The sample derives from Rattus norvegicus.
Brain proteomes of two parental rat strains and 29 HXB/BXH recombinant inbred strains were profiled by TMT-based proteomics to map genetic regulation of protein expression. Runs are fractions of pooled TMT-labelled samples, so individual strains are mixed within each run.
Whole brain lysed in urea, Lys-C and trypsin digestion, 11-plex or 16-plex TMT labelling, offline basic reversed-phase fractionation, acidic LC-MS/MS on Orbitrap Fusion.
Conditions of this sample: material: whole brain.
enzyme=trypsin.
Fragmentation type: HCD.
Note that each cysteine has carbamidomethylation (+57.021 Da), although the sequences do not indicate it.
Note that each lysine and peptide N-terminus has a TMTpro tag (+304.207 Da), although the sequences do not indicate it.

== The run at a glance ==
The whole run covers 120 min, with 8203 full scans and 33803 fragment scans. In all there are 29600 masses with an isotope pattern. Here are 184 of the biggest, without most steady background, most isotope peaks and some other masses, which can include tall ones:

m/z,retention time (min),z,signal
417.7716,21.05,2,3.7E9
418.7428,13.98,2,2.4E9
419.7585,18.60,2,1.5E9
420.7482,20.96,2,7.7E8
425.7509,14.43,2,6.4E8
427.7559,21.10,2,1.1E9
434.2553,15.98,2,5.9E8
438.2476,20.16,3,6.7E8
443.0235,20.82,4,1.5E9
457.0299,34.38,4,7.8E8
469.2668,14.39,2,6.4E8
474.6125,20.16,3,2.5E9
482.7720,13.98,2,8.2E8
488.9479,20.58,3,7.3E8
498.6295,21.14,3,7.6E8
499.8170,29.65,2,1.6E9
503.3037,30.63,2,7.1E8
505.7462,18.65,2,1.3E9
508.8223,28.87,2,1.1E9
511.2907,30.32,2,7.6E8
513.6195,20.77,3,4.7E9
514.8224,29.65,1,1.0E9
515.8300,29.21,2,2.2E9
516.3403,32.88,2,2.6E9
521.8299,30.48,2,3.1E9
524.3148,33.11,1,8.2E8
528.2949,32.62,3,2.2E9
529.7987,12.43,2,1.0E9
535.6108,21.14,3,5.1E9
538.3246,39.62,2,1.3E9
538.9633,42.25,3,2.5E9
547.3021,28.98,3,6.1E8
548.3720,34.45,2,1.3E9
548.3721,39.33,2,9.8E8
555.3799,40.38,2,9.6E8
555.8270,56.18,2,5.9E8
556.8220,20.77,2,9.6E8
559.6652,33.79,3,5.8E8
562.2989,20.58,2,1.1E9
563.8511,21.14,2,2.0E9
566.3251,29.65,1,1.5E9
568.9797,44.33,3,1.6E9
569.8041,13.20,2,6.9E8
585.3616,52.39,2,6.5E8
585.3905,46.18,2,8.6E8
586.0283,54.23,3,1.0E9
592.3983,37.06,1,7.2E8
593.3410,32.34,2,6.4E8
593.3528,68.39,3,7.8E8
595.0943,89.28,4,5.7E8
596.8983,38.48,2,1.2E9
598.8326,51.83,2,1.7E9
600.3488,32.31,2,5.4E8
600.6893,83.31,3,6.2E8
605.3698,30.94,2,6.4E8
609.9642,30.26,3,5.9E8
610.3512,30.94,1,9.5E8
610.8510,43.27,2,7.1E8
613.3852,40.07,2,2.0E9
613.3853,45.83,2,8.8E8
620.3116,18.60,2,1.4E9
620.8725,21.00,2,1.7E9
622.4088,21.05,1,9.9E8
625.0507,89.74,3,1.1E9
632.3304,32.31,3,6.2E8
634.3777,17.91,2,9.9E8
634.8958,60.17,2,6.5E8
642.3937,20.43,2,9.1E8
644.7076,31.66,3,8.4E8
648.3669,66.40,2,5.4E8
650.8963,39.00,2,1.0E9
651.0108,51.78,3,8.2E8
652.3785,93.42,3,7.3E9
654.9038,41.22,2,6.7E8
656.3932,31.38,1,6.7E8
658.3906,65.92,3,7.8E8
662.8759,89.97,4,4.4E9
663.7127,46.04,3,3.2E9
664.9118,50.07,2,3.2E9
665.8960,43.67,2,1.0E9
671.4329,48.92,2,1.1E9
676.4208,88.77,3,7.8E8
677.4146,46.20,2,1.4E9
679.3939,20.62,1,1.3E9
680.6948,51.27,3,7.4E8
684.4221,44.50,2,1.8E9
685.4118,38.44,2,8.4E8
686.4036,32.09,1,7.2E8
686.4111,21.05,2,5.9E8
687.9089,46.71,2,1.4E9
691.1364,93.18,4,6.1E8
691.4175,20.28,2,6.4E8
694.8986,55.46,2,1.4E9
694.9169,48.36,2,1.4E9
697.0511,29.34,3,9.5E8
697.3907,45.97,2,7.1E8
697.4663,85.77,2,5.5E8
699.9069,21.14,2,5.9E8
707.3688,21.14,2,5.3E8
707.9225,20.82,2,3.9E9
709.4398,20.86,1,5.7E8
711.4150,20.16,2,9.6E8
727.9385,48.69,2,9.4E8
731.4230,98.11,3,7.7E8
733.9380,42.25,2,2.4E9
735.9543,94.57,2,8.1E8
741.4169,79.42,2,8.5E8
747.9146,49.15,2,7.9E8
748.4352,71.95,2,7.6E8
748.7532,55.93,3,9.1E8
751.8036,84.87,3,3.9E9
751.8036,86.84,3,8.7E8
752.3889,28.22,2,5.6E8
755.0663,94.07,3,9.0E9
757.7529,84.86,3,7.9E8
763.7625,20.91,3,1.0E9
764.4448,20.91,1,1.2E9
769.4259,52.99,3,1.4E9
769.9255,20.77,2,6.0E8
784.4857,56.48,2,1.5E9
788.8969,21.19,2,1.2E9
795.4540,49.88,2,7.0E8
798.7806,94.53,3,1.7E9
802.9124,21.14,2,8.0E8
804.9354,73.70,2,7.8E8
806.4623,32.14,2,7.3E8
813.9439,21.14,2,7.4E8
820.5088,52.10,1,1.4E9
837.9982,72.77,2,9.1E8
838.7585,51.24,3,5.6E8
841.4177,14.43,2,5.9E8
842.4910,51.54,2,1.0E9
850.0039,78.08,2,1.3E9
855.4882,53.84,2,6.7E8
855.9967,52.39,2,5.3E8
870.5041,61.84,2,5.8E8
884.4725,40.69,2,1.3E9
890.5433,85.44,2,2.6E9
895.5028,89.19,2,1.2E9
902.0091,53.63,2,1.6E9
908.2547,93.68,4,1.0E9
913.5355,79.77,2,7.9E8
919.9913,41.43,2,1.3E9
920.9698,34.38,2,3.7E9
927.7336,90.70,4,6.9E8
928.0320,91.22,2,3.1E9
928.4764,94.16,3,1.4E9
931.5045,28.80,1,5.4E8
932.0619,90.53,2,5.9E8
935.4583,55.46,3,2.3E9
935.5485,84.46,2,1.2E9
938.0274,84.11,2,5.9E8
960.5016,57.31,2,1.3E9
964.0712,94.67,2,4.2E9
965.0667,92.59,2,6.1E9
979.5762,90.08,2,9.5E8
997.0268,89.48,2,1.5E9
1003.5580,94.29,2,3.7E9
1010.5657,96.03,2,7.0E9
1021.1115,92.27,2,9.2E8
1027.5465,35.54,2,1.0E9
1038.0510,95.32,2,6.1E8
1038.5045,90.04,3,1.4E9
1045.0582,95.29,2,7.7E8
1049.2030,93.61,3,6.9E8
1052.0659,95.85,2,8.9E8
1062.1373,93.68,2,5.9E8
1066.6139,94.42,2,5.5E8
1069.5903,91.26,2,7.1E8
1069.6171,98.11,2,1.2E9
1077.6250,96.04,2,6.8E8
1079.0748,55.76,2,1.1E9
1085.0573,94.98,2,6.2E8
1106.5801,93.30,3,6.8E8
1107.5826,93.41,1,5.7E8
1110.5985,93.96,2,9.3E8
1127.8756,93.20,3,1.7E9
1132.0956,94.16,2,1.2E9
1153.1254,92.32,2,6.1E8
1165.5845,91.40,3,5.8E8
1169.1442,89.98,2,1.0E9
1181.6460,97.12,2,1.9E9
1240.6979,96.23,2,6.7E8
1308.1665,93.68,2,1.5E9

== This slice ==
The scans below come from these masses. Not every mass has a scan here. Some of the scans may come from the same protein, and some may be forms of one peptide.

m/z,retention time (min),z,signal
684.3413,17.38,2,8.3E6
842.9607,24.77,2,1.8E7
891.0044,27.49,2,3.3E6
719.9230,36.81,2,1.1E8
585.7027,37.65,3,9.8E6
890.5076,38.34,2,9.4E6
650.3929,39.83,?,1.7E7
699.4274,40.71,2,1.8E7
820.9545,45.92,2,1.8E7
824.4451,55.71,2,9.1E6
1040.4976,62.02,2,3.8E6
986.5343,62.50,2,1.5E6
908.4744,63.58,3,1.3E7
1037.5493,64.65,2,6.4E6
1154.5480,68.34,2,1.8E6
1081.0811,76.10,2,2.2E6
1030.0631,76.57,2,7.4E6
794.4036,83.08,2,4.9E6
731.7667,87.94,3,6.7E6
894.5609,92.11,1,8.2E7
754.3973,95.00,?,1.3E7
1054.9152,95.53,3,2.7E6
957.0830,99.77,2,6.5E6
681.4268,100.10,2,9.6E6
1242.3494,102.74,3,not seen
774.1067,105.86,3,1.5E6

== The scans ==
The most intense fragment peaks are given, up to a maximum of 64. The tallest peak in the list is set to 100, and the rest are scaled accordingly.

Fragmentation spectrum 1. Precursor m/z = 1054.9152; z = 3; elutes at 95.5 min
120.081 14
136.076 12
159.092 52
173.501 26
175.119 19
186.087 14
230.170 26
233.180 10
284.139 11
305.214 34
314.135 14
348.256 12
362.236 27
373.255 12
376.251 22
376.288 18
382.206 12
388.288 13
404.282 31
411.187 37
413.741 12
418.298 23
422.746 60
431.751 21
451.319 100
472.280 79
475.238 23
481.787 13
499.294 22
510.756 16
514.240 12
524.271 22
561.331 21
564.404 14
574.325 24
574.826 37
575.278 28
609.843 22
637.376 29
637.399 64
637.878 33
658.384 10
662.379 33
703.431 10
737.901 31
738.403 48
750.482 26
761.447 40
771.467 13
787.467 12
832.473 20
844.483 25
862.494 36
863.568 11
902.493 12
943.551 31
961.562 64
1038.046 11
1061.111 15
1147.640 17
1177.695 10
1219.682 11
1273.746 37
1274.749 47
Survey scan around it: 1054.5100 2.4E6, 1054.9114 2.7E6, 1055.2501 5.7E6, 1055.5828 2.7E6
Proposed peptide: AGQTVTVWAANAGVTASPPTDLIWK
Posterior probability: 99%
Other contenders: nothing close
Source protein: Lamin-B1 (Lmnb1, P70615)
Annotation: {"immonium W": 159.092, "intact tag": 305.214, "int. PTD": 314.135, "a1": 348.256, "b1": 376.251, "int. PPTD": 411.187, "y1": 451.319, "int. PPTDL": 524.271, "b3": 561.331, "y8 2+": 637.376, "y2": 637.399, "y8 2+ isotope": 637.878, "b4": 662.379, "y3": 750.482, "b5": 761.447, "b6-H2O": 844.483, "b6": 862.494, "y4": 863.568, "b7-H2O": 943.551, "b7": 961.562, "b8": 1147.640, "y8": 1273.746, "y8 isotope": 1274.749}

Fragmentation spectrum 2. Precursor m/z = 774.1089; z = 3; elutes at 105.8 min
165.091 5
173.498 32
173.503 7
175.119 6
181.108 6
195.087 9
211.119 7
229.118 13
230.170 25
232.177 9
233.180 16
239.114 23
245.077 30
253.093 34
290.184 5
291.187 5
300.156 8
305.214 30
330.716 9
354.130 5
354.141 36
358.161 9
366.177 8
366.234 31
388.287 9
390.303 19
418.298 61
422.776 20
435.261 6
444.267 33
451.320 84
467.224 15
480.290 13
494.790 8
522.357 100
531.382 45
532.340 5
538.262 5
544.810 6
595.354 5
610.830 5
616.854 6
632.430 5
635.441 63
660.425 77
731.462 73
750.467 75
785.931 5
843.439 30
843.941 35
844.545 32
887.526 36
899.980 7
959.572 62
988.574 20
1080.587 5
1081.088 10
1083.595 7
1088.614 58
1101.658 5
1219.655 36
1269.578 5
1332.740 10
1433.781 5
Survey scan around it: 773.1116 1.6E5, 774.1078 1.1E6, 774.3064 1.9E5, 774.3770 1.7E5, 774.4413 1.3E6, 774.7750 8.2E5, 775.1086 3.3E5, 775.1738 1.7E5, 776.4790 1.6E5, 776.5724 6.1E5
Proposed peptide: LLEALDEMLTHDIAK
Posterior probability: 99%
Other contenders: nothing close
Source protein: EH domain-containing protein 2 (Ehd2, Q4V8H8)
Annotation: {"int. TH-CO": 211.119, "int. LD": 229.118, "int. TH": 239.114, "int. DE": 245.077, "int. HD": 253.093, "int. ALD": 300.156, "intact tag": 305.214, "int. THD": 354.141, "int. LDE": 358.161, "int. HDI": 366.177, "a1": 390.303, "b1": 418.298, "y5-H2O 2+": 435.261, "y5 2+": 444.267, "y1": 451.320, "int. LTHD": 467.224, "y6 2+": 494.790, "y2": 522.357, "b2": 531.382, "y8 2+": 616.854, "a3": 632.430, "y3": 635.441, "b3": 660.425, "b4": 731.462, "y4": 750.467, "b11 2+": 785.931, "b12 2+": 843.439, "b12 2+ isotope": 843.941, "b5": 844.545, "y5": 887.526, "b13 2+": 899.980, "b6": 959.572, "y6": 988.574, "b7": 1088.614, "y7": 1101.658, "b8": 1219.655, "b9": 1332.740, "b10": 1433.781}

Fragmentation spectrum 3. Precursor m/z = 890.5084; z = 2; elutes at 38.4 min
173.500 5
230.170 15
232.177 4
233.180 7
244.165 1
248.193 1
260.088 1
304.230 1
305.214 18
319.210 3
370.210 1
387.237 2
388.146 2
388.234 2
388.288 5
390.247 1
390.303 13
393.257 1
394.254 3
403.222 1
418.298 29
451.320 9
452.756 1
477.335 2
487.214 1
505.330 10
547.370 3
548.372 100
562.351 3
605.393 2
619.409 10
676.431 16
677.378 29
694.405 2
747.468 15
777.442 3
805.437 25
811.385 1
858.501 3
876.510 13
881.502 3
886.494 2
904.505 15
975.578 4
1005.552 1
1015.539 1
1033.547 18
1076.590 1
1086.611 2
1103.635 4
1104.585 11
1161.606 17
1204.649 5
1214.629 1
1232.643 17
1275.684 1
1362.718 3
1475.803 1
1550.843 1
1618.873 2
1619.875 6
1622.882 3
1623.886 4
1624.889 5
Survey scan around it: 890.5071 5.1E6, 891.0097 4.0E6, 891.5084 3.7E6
Proposed peptide: LSGDQVEAGAPK
Posterior probability: 99%
Other contenders: nothing close
Source protein: Treacher Collins Franceschetti syndrome 1, homolog (Predicted), isoform CRA_a (Tcof1_predicted, A6IXE0)
Annotation: {"int. SGD": 260.088, "intact tag": 305.214, "int. SGDQ": 388.146, "a1": 390.303, "b1": 418.298, "y1": 451.320, "a2": 477.335, "b2": 505.330, "y2": 548.372, "b3": 562.351, "y3": 619.409, "y4": 676.431, "b4": 677.378, "y5": 747.468, "a5": 777.442, "b5": 805.437, "y6-H2O": 858.501, "y6": 876.510, "parent-H2O 2+": 881.502, "b6-H2O": 886.494, "b6": 904.505, "y7": 975.578, "a7": 1005.552, "b7-H2O": 1015.539, "b7": 1033.547, "a8": 1076.590, "y8-NH3": 1086.611, "y8": 1103.635, "b8": 1104.585, "b9": 1161.606, "a10": 1204.649, "b10-H2O": 1214.629, "b10": 1232.643, "y10": 1275.684, "y11": 1362.718}

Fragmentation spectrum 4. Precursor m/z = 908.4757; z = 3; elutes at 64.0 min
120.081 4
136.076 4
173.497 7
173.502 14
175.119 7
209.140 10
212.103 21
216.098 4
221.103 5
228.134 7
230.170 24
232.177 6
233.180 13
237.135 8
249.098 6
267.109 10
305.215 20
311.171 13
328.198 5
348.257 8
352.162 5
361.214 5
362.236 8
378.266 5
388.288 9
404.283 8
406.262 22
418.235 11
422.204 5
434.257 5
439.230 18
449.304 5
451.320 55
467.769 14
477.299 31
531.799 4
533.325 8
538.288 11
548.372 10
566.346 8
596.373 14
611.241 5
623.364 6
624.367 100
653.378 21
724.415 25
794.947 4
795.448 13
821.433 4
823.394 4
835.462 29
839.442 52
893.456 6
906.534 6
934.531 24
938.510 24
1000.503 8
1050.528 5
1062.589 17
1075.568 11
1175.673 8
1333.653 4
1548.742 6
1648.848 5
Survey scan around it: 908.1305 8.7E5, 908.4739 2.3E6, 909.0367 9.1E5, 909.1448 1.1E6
Proposed peptide: TAFPNVQINTEEHVDASDK
Posterior probability: 99%
Other contenders: nothing close
Source protein: Golgi-resident adenosine 3',5'-bisphosphate 3'-phosphatase (Bpnt2, D4AD37)
Annotation: {"immonium F": 120.081, "int. HV-CO": 209.140, "int. PN": 212.103, "int. NT": 216.098, "int. VQ": 228.134, "int. HV": 237.135, "int. EH-H2O": 249.098, "int. EH": 267.109, "intact tag": 305.215, "int. PNV": 311.171, "int. HVD": 352.162, "a1": 378.266, "b1": 406.262, "int. PNVQ": 439.230, "a2": 449.304, "y1": 451.320, "b2": 477.299, "y7 2+": 538.288, "y2": 566.346, "a3": 596.373, "b3": 624.367, "y3": 653.378, "y4": 724.415, "y5-H2O": 821.433, "b5": 835.462, "y5": 839.442, "b13 2+": 893.456, "a6": 906.534, "b6": 934.531, "y6": 938.510, "b15 2+": 1000.503, "y16 2+": 1050.528, "b7": 1062.589, "y7": 1075.568, "b8": 1175.673, "y9": 1333.653, "y11": 1548.742, "b12": 1648.848}

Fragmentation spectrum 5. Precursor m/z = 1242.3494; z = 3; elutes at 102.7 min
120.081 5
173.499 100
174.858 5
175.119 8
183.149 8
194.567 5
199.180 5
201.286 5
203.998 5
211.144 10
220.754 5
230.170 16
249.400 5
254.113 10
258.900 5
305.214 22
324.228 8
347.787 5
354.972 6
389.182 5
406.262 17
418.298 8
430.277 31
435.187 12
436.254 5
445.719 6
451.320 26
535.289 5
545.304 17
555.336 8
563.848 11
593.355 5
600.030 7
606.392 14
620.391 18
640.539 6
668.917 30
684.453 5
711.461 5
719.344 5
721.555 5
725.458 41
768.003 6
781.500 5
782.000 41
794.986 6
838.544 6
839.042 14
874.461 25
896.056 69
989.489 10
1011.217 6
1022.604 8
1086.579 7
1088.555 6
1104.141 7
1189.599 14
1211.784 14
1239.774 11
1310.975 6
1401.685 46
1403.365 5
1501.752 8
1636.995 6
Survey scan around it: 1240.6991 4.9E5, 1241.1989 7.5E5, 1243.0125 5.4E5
Proposed peptide: LERPLVNLPLLLDPSSYVPDTVDLTDDALAR
Posterior probability: 99%
Other contenders: nothing close
Source protein: 4'-phosphopantetheine phosphatase (Pank4, Q923S8)
Annotation: {"y1": 175.119, "int. PL-CO": 183.149, "int. PL": 211.144, "intact tag": 305.214, "int. LPL": 324.228, "b1": 418.298, "y4": 430.277, "int. PSSY": 435.187, "y5": 545.304, "b7-NH3 2+": 555.336, "b7 2+": 563.848, "b8 2+": 620.391, "b9 2+": 668.917, "b10 2+": 725.458, "b11 2+": 782.000, "b12 2+": 838.544, "y8": 874.461, "b13 2+": 896.056, "y9": 989.489, "b16-H2O 2+": 1022.604, "y10": 1088.555, "b17-H2O 2+": 1104.141, "y11": 1189.599, "a8": 1211.784, "b8": 1239.774, "y13": 1401.685}

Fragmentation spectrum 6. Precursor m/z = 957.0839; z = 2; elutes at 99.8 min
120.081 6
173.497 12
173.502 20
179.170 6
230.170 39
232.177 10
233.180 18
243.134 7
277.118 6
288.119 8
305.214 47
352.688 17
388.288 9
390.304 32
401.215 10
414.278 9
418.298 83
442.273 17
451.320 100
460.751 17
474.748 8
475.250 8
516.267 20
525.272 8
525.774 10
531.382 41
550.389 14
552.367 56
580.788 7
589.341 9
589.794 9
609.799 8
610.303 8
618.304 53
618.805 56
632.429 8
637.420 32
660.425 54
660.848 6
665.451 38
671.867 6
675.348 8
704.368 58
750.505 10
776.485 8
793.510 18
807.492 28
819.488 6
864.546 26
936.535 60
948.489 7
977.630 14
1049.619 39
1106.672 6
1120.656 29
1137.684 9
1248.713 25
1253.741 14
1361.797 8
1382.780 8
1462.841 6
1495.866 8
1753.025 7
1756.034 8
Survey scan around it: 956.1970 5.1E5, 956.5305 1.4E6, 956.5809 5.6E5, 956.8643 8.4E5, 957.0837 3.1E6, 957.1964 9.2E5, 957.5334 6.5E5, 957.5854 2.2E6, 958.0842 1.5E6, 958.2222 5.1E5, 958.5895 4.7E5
Proposed peptide: LLEFELAQLTK
Posterior probability: 99%
Other contenders: nothing close
Source protein: Rho-associated protein kinase 1 (Rock1, Q63644)
Annotation: {"immonium F": 120.081, "int. LE": 243.134, "int. EF": 277.118, "intact tag": 305.214, "a1": 390.304, "b1": 418.298, "y1": 451.320, "b2": 531.382, "y2": 552.367, "a3": 632.429, "b3": 660.425, "y3": 665.451, "y4-NH3": 776.485, "y4": 793.510, "b4": 807.492, "y5": 864.546, "b5": 936.535, "y6": 977.630, "b6": 1049.619, "y7": 1106.672, "b7": 1120.656, "b8": 1248.713, "y8": 1253.741, "b9": 1361.797, "y9": 1382.780, "b10": 1462.841, "y10": 1495.866}
Probably mixed in: HFDPFTEGIVDGIVANTLSVK (3+), giving y2 550.389, b2 589.341, y3 637.420, b3 704.368, y4 750.505, b5 948.489

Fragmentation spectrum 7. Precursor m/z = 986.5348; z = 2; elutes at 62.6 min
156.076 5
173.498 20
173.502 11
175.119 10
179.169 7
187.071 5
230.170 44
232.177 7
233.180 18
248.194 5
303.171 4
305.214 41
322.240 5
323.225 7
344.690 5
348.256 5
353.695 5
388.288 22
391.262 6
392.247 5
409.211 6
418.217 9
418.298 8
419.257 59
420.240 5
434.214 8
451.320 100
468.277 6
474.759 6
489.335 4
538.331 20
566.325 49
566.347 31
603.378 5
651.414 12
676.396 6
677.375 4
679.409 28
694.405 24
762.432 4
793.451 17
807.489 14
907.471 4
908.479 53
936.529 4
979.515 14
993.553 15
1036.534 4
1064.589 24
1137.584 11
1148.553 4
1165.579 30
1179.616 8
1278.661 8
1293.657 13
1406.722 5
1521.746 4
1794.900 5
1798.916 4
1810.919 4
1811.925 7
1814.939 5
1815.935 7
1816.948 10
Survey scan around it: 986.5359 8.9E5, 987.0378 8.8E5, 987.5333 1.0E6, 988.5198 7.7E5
Proposed peptide: NFINDAGEIQDK
Posterior probability: 99%
Other contenders: nothing close
Source protein: Enoyl-CoA delta isomerase 2 (Eci3, A0A0G2K277)
Annotation: {"int. DA": 187.071, "intact tag": 305.214, "a1": 391.262, "b1": 419.257, "y1": 451.320, "a2": 538.331, "b2": 566.325, "y2": 566.347, "a3": 651.414, "y3-H2O": 676.396, "y3-NH3": 677.375, "b3": 679.409, "y3": 694.405, "b4": 793.451, "y4": 807.489, "b5": 908.479, "y5": 936.529, "b6": 979.515, "y6": 993.553, "b7": 1036.534, "y7": 1064.589, "a8": 1137.584, "b8-NH3": 1148.553, "b8": 1165.579, "y8": 1179.616, "b9": 1278.661, "y9": 1293.657, "b10": 1406.722, "b11": 1521.746}

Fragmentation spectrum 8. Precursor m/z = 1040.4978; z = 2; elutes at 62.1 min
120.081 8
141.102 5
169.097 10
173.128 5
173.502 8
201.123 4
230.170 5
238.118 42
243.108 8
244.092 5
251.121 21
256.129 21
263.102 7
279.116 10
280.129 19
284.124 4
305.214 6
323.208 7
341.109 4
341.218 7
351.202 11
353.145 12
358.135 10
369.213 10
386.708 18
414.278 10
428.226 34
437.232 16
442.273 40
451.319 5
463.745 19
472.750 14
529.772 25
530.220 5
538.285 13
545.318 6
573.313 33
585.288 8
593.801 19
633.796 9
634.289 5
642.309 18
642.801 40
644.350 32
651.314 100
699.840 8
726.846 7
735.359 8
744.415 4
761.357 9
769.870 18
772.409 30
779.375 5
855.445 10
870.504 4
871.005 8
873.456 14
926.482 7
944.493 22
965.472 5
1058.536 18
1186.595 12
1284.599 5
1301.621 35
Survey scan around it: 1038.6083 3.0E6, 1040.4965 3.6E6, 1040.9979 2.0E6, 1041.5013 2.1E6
Proposed peptide: HMAQTANQDPASIMFN
Posterior probability: 99%
Other contenders: nothing close
Source protein: H(+)/Cl(-) exchange transporter 3 (Clcn3, P51792)
Annotation: {"immonium F": 120.081, "int. PA-CO": 141.102, "int. PA": 169.097, "int. SI-CO": 173.128, "int. SI": 201.123, "int. PAS-H2O": 238.118, "int. NQ": 243.108, "int. QD": 244.092, "int. MF-CO": 251.121, "int. PAS": 256.129, "y2-NH3": 263.102, "int. MF": 279.116, "y2": 280.129, "int. DPA": 284.124, "intact tag": 305.214, "int. NQD": 358.135, "int. PASI": 369.213, "a1": 414.278, "b1": 442.273, "a2": 545.318, "b2": 573.313, "b8-NH3 2+": 585.288, "b8 2+": 593.801, "b9-H2O 2+": 642.309, "b9-NH3 2+": 642.801, "b3": 644.350, "b9 2+": 651.314, "b10 2+": 699.840, "b11-NH3 2+": 726.846, "b11 2+": 735.359, "a4": 744.415, "y7-H2O": 761.357, "b12-H2O 2+": 769.870, "b4": 772.409, "y7": 779.375, "b5-H2O": 855.445, "b5": 873.456, "b6-H2O": 926.482, "b6": 944.493, "b15-H2O 2+": 965.472, "b7": 1058.536, "b8": 1186.595, "b9-NH3": 1284.599, "b9": 1301.621}

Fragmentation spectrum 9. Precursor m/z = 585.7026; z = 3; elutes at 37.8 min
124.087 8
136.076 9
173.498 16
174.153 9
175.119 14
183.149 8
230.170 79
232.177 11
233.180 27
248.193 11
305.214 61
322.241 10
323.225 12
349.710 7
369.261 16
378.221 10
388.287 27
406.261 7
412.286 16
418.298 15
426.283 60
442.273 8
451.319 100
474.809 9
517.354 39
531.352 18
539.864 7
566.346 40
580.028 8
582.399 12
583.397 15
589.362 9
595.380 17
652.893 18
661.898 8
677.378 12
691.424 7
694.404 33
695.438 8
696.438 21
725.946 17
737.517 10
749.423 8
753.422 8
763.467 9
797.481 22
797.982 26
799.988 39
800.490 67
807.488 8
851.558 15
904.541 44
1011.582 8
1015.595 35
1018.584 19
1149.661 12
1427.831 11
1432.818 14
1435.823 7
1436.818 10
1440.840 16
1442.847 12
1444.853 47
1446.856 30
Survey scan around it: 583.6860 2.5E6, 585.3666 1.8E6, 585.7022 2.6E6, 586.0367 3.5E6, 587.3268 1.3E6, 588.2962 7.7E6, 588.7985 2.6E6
Proposed peptide: KNPLQDK
Posterior probability: 99%
Other contenders: nothing close
Source protein: Vacuolar protein sorting 13 homolog C (Vps13c, A0A8I5ZMR7)
Annotation: {"intact tag": 305.214, "b1 2+": 369.261, "b2 2+": 426.283, "y1": 451.319, "b3 2+": 474.809, "b4 2+": 531.352, "y2": 566.346, "parent-NH3 3+": 580.028, "b5 2+": 595.380, "b6 2+": 652.893, "y3-NH3": 677.378, "y3": 694.404, "b1": 737.517, "y4": 807.488, "b2": 851.558, "y5": 904.541, "y6": 1018.584}

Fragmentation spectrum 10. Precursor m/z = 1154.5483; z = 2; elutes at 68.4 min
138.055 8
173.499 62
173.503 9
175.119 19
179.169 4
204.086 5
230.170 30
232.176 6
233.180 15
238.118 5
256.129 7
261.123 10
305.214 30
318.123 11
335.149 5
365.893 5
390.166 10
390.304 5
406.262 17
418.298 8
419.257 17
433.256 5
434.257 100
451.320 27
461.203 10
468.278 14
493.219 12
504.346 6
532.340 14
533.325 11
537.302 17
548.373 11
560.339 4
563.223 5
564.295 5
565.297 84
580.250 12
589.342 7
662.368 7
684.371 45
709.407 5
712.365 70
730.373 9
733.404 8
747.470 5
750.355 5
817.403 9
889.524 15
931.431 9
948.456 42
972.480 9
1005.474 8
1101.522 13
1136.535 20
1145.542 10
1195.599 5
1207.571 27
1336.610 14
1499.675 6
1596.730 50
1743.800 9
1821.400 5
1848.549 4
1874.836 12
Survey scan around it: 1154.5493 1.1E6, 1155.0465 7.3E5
Proposed peptide: EMFPYEASTPTGISASCR
Posterior probability: 99%
Other contenders: nothing close
Source protein: Lamina-associated polypeptide 2, isoform beta (Tmpo, Q62733)
Annotation: {"y1": 175.119, "int. PTG-H2O": 238.118, "int. PTG": 256.129, "int. PY": 261.123, "intact tag": 305.214, "y2-NH3": 318.123, "y2": 335.149, "int. PYE": 390.166, "a1": 406.262, "b1": 434.257, "int. PYEA": 461.203, "y4": 493.219, "a2": 537.302, "y5-NH3": 563.223, "b2": 565.297, "y5": 580.250, "a3": 684.371, "b3": 712.365, "y7": 750.355, "y9-NH3": 931.431, "y9": 948.456, "b5": 972.480, "b6": 1101.522, "y11": 1136.535, "parent-H2O 2+": 1145.542, "y12": 1207.571, "y13": 1336.610, "y14": 1499.675, "y15": 1596.730, "y16": 1743.800, "y17": 1874.836}

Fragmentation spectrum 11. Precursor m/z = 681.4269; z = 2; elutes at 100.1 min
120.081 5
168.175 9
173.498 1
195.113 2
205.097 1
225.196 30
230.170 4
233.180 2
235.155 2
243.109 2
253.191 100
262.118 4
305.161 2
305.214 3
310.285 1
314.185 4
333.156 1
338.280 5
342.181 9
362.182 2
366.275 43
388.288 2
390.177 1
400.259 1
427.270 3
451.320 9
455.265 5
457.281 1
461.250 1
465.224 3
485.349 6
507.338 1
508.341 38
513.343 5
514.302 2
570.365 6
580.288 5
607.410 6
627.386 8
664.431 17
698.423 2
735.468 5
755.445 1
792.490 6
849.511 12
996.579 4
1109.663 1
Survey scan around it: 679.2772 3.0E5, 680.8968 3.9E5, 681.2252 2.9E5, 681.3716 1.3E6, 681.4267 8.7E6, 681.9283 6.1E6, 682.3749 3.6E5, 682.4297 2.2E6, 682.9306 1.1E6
Proposed peptide: APPQGRK
Posterior probability: 40%
Other contenders: nothing close
Source protein: Vesicle-fusing ATPase (Nsf, Q9QUL6), if the peptide is right
Annotation: {"intact tag": 305.214, "y1": 451.320, "b3": 570.365, "y2": 607.410, "y3": 664.431, "b4": 698.423, "b5": 755.445, "y4": 792.490}

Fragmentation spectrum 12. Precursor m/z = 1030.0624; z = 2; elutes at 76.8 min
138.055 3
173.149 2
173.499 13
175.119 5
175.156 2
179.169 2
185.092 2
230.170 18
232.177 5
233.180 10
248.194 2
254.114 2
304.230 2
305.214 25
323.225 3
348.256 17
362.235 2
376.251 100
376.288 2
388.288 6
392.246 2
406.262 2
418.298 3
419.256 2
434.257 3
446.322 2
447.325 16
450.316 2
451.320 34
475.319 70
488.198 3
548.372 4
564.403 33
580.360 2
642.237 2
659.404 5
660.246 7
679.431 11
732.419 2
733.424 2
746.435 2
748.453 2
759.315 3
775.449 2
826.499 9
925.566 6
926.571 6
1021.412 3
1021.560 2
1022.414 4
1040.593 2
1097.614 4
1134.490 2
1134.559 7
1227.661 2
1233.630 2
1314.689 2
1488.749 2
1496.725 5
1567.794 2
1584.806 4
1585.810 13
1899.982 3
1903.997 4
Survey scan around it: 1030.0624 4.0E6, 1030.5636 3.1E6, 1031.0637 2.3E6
Proposed peptide: AVPSSSEGDVFDLK
Posterior probability: 99%
Other contenders: nothing close
Source protein: Vacuolar protein sorting 13 homolog C (Vps13c, A0A8I5ZMR7)
Annotation: {"int. PS": 185.092, "intact tag": 305.214, "a1": 348.256, "b1": 376.251, "a2": 447.325, "y1": 451.320, "b2": 475.319, "int. PSSSE": 488.198, "y2": 564.403, "b4": 659.404, "y3": 679.431, "b5": 746.435, "y4": 826.499, "y5": 925.566, "y5 isotope": 926.571, "y6": 1040.593, "y7": 1097.614, "b9": 1134.559, "b10": 1233.630, "y12": 1584.806}

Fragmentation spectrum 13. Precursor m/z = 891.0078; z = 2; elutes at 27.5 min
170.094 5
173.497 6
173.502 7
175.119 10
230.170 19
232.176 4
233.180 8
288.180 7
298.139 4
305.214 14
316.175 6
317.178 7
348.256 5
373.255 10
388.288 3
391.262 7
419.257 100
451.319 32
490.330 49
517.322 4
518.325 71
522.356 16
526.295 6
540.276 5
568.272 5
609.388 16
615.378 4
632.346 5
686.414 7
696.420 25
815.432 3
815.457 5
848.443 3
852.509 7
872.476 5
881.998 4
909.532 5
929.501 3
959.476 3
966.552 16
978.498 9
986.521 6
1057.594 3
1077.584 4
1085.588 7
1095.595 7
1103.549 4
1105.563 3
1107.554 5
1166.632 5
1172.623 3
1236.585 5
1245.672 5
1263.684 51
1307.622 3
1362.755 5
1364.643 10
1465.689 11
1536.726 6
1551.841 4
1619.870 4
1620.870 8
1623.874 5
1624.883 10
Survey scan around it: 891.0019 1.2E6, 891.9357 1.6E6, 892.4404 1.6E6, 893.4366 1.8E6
Proposed peptide: NVPAEGGGVSSAK
Posterior probability: 99%
Other contenders: nothing close
Source protein: Alpha-1A adrenergic receptor (Adra1a, P43140)
Annotation: {"int. PAE": 298.139, "intact tag": 305.214, "a1": 391.262, "b1": 419.257, "y1": 451.319, "a2": 490.330, "b2": 518.325, "y2": 522.356, "y3": 609.388, "b3": 615.378, "y11 2+": 632.346, "b4": 686.414, "y4": 696.420, "b5": 815.457, "y6": 852.509, "b6": 872.476, "parent-H2O 2+": 881.998, "y7": 909.532, "b7": 929.501, "y8": 966.552, "b8": 986.521, "a9": 1057.594, "y9-H2O": 1077.584, "b9": 1085.588, "y9": 1095.595, "y10": 1166.632, "b10": 1172.623, "y11-H2O": 1245.672, "y11": 1263.684, "y12": 1362.755}

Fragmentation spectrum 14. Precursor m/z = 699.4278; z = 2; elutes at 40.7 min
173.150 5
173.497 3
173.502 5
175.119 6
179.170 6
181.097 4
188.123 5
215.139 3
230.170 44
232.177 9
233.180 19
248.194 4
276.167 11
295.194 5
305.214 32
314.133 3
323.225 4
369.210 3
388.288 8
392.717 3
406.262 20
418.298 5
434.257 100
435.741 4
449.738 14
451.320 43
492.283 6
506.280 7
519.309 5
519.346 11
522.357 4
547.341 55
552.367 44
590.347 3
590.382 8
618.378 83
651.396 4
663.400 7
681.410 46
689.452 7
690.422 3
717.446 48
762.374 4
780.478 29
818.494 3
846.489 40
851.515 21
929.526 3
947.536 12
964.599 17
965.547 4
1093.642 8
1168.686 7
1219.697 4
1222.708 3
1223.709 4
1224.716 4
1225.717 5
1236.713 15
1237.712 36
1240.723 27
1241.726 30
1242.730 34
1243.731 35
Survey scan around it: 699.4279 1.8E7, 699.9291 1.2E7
Proposed peptide: ELAVETK
Posterior probability: 99%
Other contenders: nothing close
Source protein: Vesicle-fusing ATPase (Nsf, Q9QUL6)
Annotation: {"intact tag": 305.214, "a1": 406.262, "b1": 434.257, "y1": 451.320, "a2": 519.346, "b2": 547.341, "y2": 552.367, "a3": 590.382, "b3": 618.378, "y3-H2O": 663.400, "y3": 681.410, "a4": 689.452, "parent-H2O 2+": 690.422, "b4": 717.446, "y4": 780.478, "a5": 818.494, "b5": 846.489, "y5": 851.515, "b6-H2O": 929.526, "b6": 947.536, "y6": 964.599}

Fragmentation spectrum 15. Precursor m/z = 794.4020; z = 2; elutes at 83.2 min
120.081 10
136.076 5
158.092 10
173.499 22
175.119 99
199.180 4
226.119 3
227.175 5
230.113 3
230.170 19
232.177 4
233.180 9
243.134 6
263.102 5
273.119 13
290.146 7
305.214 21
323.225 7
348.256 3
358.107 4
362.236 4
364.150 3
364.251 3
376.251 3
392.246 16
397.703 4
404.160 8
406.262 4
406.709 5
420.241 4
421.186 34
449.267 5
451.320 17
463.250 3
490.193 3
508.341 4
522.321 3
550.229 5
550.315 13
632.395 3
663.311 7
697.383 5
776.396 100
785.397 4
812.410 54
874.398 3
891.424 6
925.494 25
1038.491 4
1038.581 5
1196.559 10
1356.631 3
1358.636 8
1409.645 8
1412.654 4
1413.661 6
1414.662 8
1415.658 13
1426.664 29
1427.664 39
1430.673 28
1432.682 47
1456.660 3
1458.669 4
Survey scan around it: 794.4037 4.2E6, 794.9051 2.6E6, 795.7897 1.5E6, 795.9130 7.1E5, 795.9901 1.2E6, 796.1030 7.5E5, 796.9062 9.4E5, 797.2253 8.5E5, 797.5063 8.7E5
Proposed peptide: SGTFDLLEMDR
Posterior probability: 99%
Other contenders: nothing close
Source protein: 4'-phosphopantetheine phosphatase (Pank4, Q923S8)
Annotation: {"immonium F": 120.081, "y1-NH3": 158.092, "y1": 175.119, "int. LL-CO": 199.180, "int. LL": 227.175, "int. LE": 243.134, "int. FD": 263.102, "y2-NH3": 273.119, "y2": 290.146, "intact tag": 305.214, "int. TFD": 364.150, "a1": 364.251, "b1": 392.246, "y3-NH3": 404.160, "y3": 421.186, "b2": 449.267, "a3": 522.321, "y4": 550.229, "b3": 550.315, "y5": 663.311, "b4": 697.383, "y6": 776.396, "parent-H2O 2+": 785.397, "b5": 812.410, "y7-NH3": 874.398, "y7": 891.424, "b6": 925.494, "y8": 1038.491, "b7": 1038.581, "y10": 1196.559}

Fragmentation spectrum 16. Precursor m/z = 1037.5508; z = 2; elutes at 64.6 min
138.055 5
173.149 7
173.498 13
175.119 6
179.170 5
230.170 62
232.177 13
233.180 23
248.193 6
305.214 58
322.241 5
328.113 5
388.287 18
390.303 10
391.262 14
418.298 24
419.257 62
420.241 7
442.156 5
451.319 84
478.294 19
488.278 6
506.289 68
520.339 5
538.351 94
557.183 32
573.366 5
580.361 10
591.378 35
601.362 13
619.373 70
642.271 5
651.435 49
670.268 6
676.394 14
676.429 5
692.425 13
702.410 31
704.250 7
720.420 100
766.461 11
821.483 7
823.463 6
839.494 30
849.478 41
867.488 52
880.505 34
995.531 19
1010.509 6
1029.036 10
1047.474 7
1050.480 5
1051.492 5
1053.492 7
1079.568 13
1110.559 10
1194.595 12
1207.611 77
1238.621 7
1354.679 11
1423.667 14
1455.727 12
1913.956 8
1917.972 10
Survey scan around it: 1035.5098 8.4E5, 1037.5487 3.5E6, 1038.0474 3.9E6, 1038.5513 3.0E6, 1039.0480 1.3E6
Proposed peptide: NSLTFPDDNDISK
Posterior probability: 99%
Other contenders: nothing close
Source protein: Rho-associated protein kinase 1 (Rock1, Q63644)
Annotation: {"intact tag": 305.214, "int. PDD": 328.113, "a1": 391.262, "b1": 419.257, "int. PDDN": 442.156, "y1": 451.319, "a2": 478.294, "b2-H2O": 488.278, "b2": 506.289, "y2-H2O": 520.339, "y2": 538.351, "int. PDDND": 557.183, "a3": 591.378, "b3-H2O": 601.362, "b3": 619.373, "y3": 651.435, "int. PDDNDI": 670.268, "a4": 692.425, "b4-H2O": 702.410, "b4": 720.420, "y4": 766.461, "a5": 839.494, "b5-H2O": 849.478, "b5": 867.488, "y5": 880.505, "y6": 995.531, "parent-NH3 2+": 1029.036, "b7": 1079.568, "y7": 1110.559, "b8": 1194.595, "y8": 1207.611, "y9": 1354.679, "b10": 1423.667, "y10": 1455.727}

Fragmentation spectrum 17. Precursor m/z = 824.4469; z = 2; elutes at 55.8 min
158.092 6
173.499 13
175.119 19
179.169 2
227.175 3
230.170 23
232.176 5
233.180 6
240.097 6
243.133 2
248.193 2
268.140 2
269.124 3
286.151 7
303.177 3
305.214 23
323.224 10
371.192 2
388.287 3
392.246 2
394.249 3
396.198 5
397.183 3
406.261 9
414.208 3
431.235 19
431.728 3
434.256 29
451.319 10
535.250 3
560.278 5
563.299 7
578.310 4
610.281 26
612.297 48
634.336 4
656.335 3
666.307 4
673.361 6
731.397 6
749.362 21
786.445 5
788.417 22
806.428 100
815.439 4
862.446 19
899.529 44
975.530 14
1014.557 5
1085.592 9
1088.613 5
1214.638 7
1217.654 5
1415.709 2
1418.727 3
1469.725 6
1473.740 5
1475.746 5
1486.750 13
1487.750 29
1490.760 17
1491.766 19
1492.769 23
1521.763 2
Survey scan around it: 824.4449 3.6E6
Proposed peptide: EEADLLLEQQR
Posterior probability: 99%
Other contenders: nothing close
Source protein: Kinesin-like protein KIF1B (Kif1b, O88658) (or a close relative)
Annotation: {"y1-NH3": 158.092, "y1": 175.119, "y2-NH3": 286.151, "y2": 303.177, "intact tag": 305.214, "int. LEQ": 371.192, "a1": 406.261, "y3-NH3": 414.208, "y3": 431.235, "b1": 434.256, "y4": 560.278, "b2": 563.299, "b3": 634.336, "y5-NH3": 656.335, "y5": 673.361, "b4": 749.362, "y6": 786.445, "parent-H2O 2+": 815.439, "b5": 862.446, "y7": 899.529, "b6": 975.530, "y8": 1014.557, "y9": 1085.592, "b7": 1088.613, "y10": 1214.638, "b8": 1217.654}

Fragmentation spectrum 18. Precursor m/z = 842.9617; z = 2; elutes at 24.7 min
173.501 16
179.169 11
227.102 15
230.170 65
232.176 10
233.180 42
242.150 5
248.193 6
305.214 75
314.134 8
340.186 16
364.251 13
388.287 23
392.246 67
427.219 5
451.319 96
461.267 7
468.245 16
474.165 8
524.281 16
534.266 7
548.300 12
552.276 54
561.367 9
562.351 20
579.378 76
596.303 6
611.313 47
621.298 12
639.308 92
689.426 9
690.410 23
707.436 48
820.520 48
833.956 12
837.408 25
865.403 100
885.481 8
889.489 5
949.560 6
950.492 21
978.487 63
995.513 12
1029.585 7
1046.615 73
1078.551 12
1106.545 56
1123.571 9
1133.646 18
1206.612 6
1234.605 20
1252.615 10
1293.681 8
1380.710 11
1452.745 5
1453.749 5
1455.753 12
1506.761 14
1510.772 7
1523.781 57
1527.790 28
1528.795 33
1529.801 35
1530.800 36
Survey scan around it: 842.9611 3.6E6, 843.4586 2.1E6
Proposed peptide: SCSPELQQK
Posterior probability: 99%
Other contenders: nothing close
Source protein: Carbonyl reductase [NADPH] 1 (Cbr1, P47727)
Annotation: {"int. PE": 227.102, "int. LQ": 242.150, "intact tag": 305.214, "int. SPE": 314.134, "int. PEL": 340.186, "a1": 364.251, "b1": 392.246, "int. SPEL": 427.219, "y1": 451.319, "int. PELQ": 468.245, "int. CSPE": 474.165, "a2": 524.281, "b2-H2O": 534.266, "b2": 552.276, "y2-H2O": 561.367, "y2-NH3": 562.351, "y2": 579.378, "int. PELQQ": 596.303, "a3": 611.313, "b3-H2O": 621.298, "b3": 639.308, "y3-H2O": 689.426, "y3-NH3": 690.410, "y3": 707.436, "y4": 820.520, "parent-H2O 2+": 833.956, "a5": 837.408, "b5": 865.403, "y5": 949.560, "a6": 950.492, "b6": 978.487, "y6-NH3": 1029.585, "y6": 1046.615, "a7": 1078.551, "b7": 1106.545, "y7": 1133.646, "a8": 1206.612, "b8": 1234.605, "y8": 1293.681}

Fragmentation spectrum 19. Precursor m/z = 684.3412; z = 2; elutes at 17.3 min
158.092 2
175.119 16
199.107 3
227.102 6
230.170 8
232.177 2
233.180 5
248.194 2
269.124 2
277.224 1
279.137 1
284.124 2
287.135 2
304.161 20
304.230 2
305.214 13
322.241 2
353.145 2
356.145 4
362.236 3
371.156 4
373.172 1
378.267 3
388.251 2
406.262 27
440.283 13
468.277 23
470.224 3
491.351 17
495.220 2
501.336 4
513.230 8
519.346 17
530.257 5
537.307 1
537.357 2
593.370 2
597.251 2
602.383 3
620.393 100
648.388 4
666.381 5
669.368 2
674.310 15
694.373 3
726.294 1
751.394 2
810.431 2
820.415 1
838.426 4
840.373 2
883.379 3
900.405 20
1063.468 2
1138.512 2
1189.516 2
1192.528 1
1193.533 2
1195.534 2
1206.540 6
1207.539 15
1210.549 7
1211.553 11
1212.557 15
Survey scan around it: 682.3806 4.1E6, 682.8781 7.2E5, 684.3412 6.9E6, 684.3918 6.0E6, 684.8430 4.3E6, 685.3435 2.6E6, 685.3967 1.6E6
Proposed peptide: YPEGSPEER
Posterior probability: 99%
Other contenders: nothing close
Source protein: Protein-glutamine gamma-glutamyltransferase 2 (Tgm2, Q9WVJ6)
Annotation: {"y1-NH3": 158.092, "y1": 175.119, "int. PEG": 284.124, "y2-NH3": 287.135, "y2": 304.161, "intact tag": 305.214, "int. PEE": 356.145, "int. PEGS": 371.156, "a1": 440.283, "b1": 468.277, "y4-NH3": 513.230, "y4": 530.257, "int. PEGSPE": 597.251, "a3": 666.381, "y6": 674.310, "b3": 694.373, "b4": 751.394, "a5": 810.431, "b5-H2O": 820.415, "b5": 838.426, "y8-NH3": 883.379, "y8": 900.405}

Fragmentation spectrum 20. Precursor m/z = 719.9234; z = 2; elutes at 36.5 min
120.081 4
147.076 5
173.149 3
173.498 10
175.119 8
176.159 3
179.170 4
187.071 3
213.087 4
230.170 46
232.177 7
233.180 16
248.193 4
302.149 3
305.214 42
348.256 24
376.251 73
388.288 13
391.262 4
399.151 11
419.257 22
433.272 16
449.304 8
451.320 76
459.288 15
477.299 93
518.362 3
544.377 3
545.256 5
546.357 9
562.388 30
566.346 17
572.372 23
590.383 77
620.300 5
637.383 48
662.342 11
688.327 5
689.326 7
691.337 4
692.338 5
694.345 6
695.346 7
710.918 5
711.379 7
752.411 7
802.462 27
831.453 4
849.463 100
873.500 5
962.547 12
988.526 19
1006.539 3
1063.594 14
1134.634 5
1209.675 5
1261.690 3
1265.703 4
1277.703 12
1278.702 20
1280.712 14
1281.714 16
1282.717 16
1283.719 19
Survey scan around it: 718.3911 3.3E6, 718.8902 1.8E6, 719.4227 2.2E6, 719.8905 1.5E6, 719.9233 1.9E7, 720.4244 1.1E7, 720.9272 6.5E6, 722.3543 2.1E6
Proposed peptide: ATLPDADK
Posterior probability: 99%
Other contenders: nothing close
Source protein: Alpha-actinin-1 (Actn1, Q9Z1P2)
Annotation: {"int. DA": 187.071, "int. PD": 213.087, "intact tag": 305.214, "a1": 348.256, "b1": 376.251, "int. PDAD": 399.151, "a2": 449.304, "y1": 451.320, "b2-H2O": 459.288, "b2": 477.299, "a3": 562.388, "y2": 566.346, "b3-H2O": 572.372, "b3": 590.383, "y3": 637.383, "parent-H2O 2+": 710.918, "y4": 752.411, "b5": 802.462, "y5-H2O": 831.453, "y5": 849.463, "b6": 873.500, "y6": 962.547, "b7": 988.526, "y7": 1063.594}

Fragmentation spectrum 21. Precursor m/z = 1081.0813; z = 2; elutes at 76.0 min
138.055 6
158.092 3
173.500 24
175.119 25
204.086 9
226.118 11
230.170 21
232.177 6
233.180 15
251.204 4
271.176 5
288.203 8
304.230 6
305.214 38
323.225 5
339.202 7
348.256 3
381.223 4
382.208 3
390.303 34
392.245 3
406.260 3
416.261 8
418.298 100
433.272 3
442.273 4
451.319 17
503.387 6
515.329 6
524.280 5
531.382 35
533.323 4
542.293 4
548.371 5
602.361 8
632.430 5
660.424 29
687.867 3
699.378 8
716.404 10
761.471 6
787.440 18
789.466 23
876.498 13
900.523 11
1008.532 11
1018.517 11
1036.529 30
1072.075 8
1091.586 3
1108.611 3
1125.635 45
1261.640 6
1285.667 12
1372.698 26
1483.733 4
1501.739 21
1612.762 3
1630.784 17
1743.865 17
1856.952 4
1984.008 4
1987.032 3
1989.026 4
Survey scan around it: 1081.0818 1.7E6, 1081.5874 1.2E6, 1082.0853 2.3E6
Proposed peptide: LIEESCPQLANSVQIR
Posterior probability: 99%
Other contenders: nothing close
Source protein: Anaphase-promoting complex subunit 5 (Anapc5, A1L1K3)
Annotation: {"y1-NH3": 158.092, "y1": 175.119, "int. PQ": 226.118, "y2-NH3": 271.176, "y2": 288.203, "intact tag": 305.214, "int. PQL": 339.202, "a1": 390.303, "y3": 416.261, "b1": 418.298, "a2": 503.387, "y4": 515.329, "int. PQLAN": 524.280, "b2": 531.382, "y5": 602.361, "a3": 632.430, "b3": 660.424, "y6-NH3": 699.378, "y6": 716.404, "a4": 761.471, "y7": 787.440, "b4": 789.466, "b5": 876.498, "y8": 900.523, "a6": 1008.532, "b6-H2O": 1018.517, "b6": 1036.529, "parent-H2O 2+": 1072.075, "y10-NH3": 1108.611, "y10": 1125.635, "b8": 1261.640, "y11": 1285.667, "y12": 1372.698, "y13-H2O": 1483.733, "y13": 1501.739, "y14-H2O": 1612.762, "y14": 1630.784, "y15": 1743.865, "b15": 1987.032}

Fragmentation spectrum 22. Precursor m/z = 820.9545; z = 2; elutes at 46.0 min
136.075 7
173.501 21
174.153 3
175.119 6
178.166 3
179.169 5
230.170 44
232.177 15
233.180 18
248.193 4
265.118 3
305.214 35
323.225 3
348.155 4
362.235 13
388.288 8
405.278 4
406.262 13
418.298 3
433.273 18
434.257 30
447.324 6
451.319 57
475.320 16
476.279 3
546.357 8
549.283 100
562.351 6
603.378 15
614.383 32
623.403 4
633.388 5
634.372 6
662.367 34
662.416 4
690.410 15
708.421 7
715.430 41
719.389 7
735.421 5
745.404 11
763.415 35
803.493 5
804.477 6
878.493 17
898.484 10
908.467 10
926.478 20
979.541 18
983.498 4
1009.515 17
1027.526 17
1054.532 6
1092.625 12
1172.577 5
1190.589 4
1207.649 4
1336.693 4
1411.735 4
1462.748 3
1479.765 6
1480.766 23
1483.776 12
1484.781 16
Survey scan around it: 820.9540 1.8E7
Proposed peptide: EDITYTYK
Posterior probability: 99%
Other contenders: nothing close
Source protein: Protein-glutamine gamma-glutamyltransferase 2 (Tgm2, Q9WVJ6)
Annotation: {"immonium Y": 136.075, "int. TY": 265.118, "intact tag": 305.214, "a1": 406.262, "b1": 434.257, "y1": 451.319, "b2": 549.283, "y2": 614.383, "a3": 634.372, "b3": 662.367, "y3": 715.430, "a4": 735.421, "b4-H2O": 745.404, "b4": 763.415, "y4": 878.493, "a5": 898.484, "b5-H2O": 908.467, "b5": 926.478, "y5": 979.541, "b6-H2O": 1009.515, "b6": 1027.526, "y6": 1092.625, "b7-H2O": 1172.577, "b7": 1190.589, "y7": 1207.649}

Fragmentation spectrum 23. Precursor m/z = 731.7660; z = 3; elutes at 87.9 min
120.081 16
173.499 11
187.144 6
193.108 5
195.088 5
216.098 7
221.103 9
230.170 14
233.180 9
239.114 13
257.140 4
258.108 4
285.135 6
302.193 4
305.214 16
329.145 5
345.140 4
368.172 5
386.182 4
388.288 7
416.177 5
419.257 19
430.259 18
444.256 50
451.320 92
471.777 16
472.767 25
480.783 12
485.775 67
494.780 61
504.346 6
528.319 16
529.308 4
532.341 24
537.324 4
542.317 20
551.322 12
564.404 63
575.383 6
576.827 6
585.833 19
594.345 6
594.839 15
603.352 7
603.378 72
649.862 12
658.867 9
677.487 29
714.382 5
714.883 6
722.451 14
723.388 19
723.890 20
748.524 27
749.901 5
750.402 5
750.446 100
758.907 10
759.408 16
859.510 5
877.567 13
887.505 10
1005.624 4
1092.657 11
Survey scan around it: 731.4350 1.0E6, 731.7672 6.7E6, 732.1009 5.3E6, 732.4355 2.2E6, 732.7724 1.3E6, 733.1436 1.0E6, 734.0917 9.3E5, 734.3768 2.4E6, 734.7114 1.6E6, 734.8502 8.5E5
Proposed peptide: NLAFHTLSQEALLK
Posterior probability: 99%
Other contenders: nothing close
Source protein: RCG57700, isoform CRA_a (Armh3, A6JHK3)
Annotation: {"immonium F": 120.081, "int. SQ": 216.098, "int. HT-H2O": 221.103, "int. HT": 239.114, "int. FH-CO": 257.140, "int. QE": 258.108, "int. FH": 285.135, "intact tag": 305.214, "int. QEA": 329.145, "int. SQE": 345.140, "int. FHT-H2O": 368.172, "int. FHT": 386.182, "int. SQEA": 416.177, "b1": 419.257, "b5 2+": 444.256, "y1": 451.320, "b6-H2O 2+": 485.775, "b6 2+": 494.780, "a2": 504.346, "b2": 532.341, "b7-H2O 2+": 542.317, "b7 2+": 551.322, "y2": 564.404, "a3": 575.383, "b8-H2O 2+": 585.833, "b8 2+": 594.839, "b3": 603.378, "b9-H2O 2+": 649.862, "b9 2+": 658.867, "y3": 677.487, "b10-H2O 2+": 714.382, "b10-H2O 2+ isotope": 714.883, "a4": 722.451, "b10 2+": 723.388, "b10 2+ isotope": 723.890, "y4": 748.524, "b11-H2O 2+": 749.901, "b11-H2O 2+ isotope": 750.402, "b4": 750.446, "b11 2+": 758.907, "b11 2+ isotope": 759.408, "a5": 859.510, "y5": 877.567, "b5": 887.505, "y6": 1005.624, "y7": 1092.657}

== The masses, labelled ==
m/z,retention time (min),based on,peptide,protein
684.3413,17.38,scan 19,YPEGSPEER,Tgm2
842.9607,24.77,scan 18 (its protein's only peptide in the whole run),SCSPELQQK,Cbr1 (rests on one peptide)
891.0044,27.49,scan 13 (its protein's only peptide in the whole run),NVPAEGGGVSSAK,Adra1a (rests on one peptide)
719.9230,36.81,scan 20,ATLPDADK,Actn1
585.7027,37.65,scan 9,KNPLQDK,Vps13c
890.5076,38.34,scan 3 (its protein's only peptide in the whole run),LSGDQVEAGAPK,"Treacher Collins Franceschetti syndrome 1, homolog (Predicted), isoform CRA_a (A6IXE0) (rests on one peptide)"
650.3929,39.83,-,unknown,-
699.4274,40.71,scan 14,ELAVETK,Nsf
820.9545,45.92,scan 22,EDITYTYK,Tgm2
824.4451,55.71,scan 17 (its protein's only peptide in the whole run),EEADLLLEQQR,Kif1b (or a close relative) (rests on one peptide)
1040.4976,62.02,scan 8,HMAQTANQDPASIMFN,Clcn3
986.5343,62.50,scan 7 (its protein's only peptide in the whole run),NFINDAGEIQDK,Eci3 (rests on one peptide)
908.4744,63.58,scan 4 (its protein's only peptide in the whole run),TAFPNVQINTEEHVDASDK,Bpnt2 (rests on one peptide)
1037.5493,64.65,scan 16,NSLTFPDDNDISK,Rock1
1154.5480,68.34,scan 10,EMFPYEASTPTGISASCR,Tmpo
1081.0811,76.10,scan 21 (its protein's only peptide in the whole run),LIEESCPQLANSVQIR,Anapc5 (rests on one peptide)
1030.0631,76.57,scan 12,AVPSSSEGDVFDLK,Vps13c
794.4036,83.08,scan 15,SGTFDLLEMDR,Pank4
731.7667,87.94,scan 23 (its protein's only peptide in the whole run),NLAFHTLSQEALLK,Armh3 (rests on one peptide)
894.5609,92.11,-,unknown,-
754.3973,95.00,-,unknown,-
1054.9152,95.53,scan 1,AGQTVTVWAANAGVTASPPTDLIWK,Lmnb1
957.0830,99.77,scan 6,LLEFELAQLTK,Rock1
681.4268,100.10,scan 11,APPQGRK (only a guess),"Nsf, if the peptide is right"
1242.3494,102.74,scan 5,LERPLVNLPLLLDPSSYVPDTVDLTDDALAR,Pank4
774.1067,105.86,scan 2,LLEALDEMLTHDIAK,Ehd2

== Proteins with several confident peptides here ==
- Scans 5 and 15: 2 peptides of 4'-phosphopantetheine phosphatase (Pank4, Q923S8). These scans cover residues 404-445 of its 773 residues.
- Scans 6 and 16: 2 peptides of Rho-associated protein kinase 1 (Rock1, Q63644). These scans cover residues 295-307 and 820-830 of its 1369 residues.
- Scans 9 and 12: 2 peptides of Vacuolar protein sorting 13 homolog C (Vps13c, A0A8I5ZMR7). These scans cover residues 1561-1574 and 2329-2335 of its 3718 residues.
- Scans 19 and 22: 2 peptides of Protein-glutamine gamma-glutamyltransferase 2 (Tgm2, Q9WVJ6). These scans cover residues 437-453 of its 686 residues.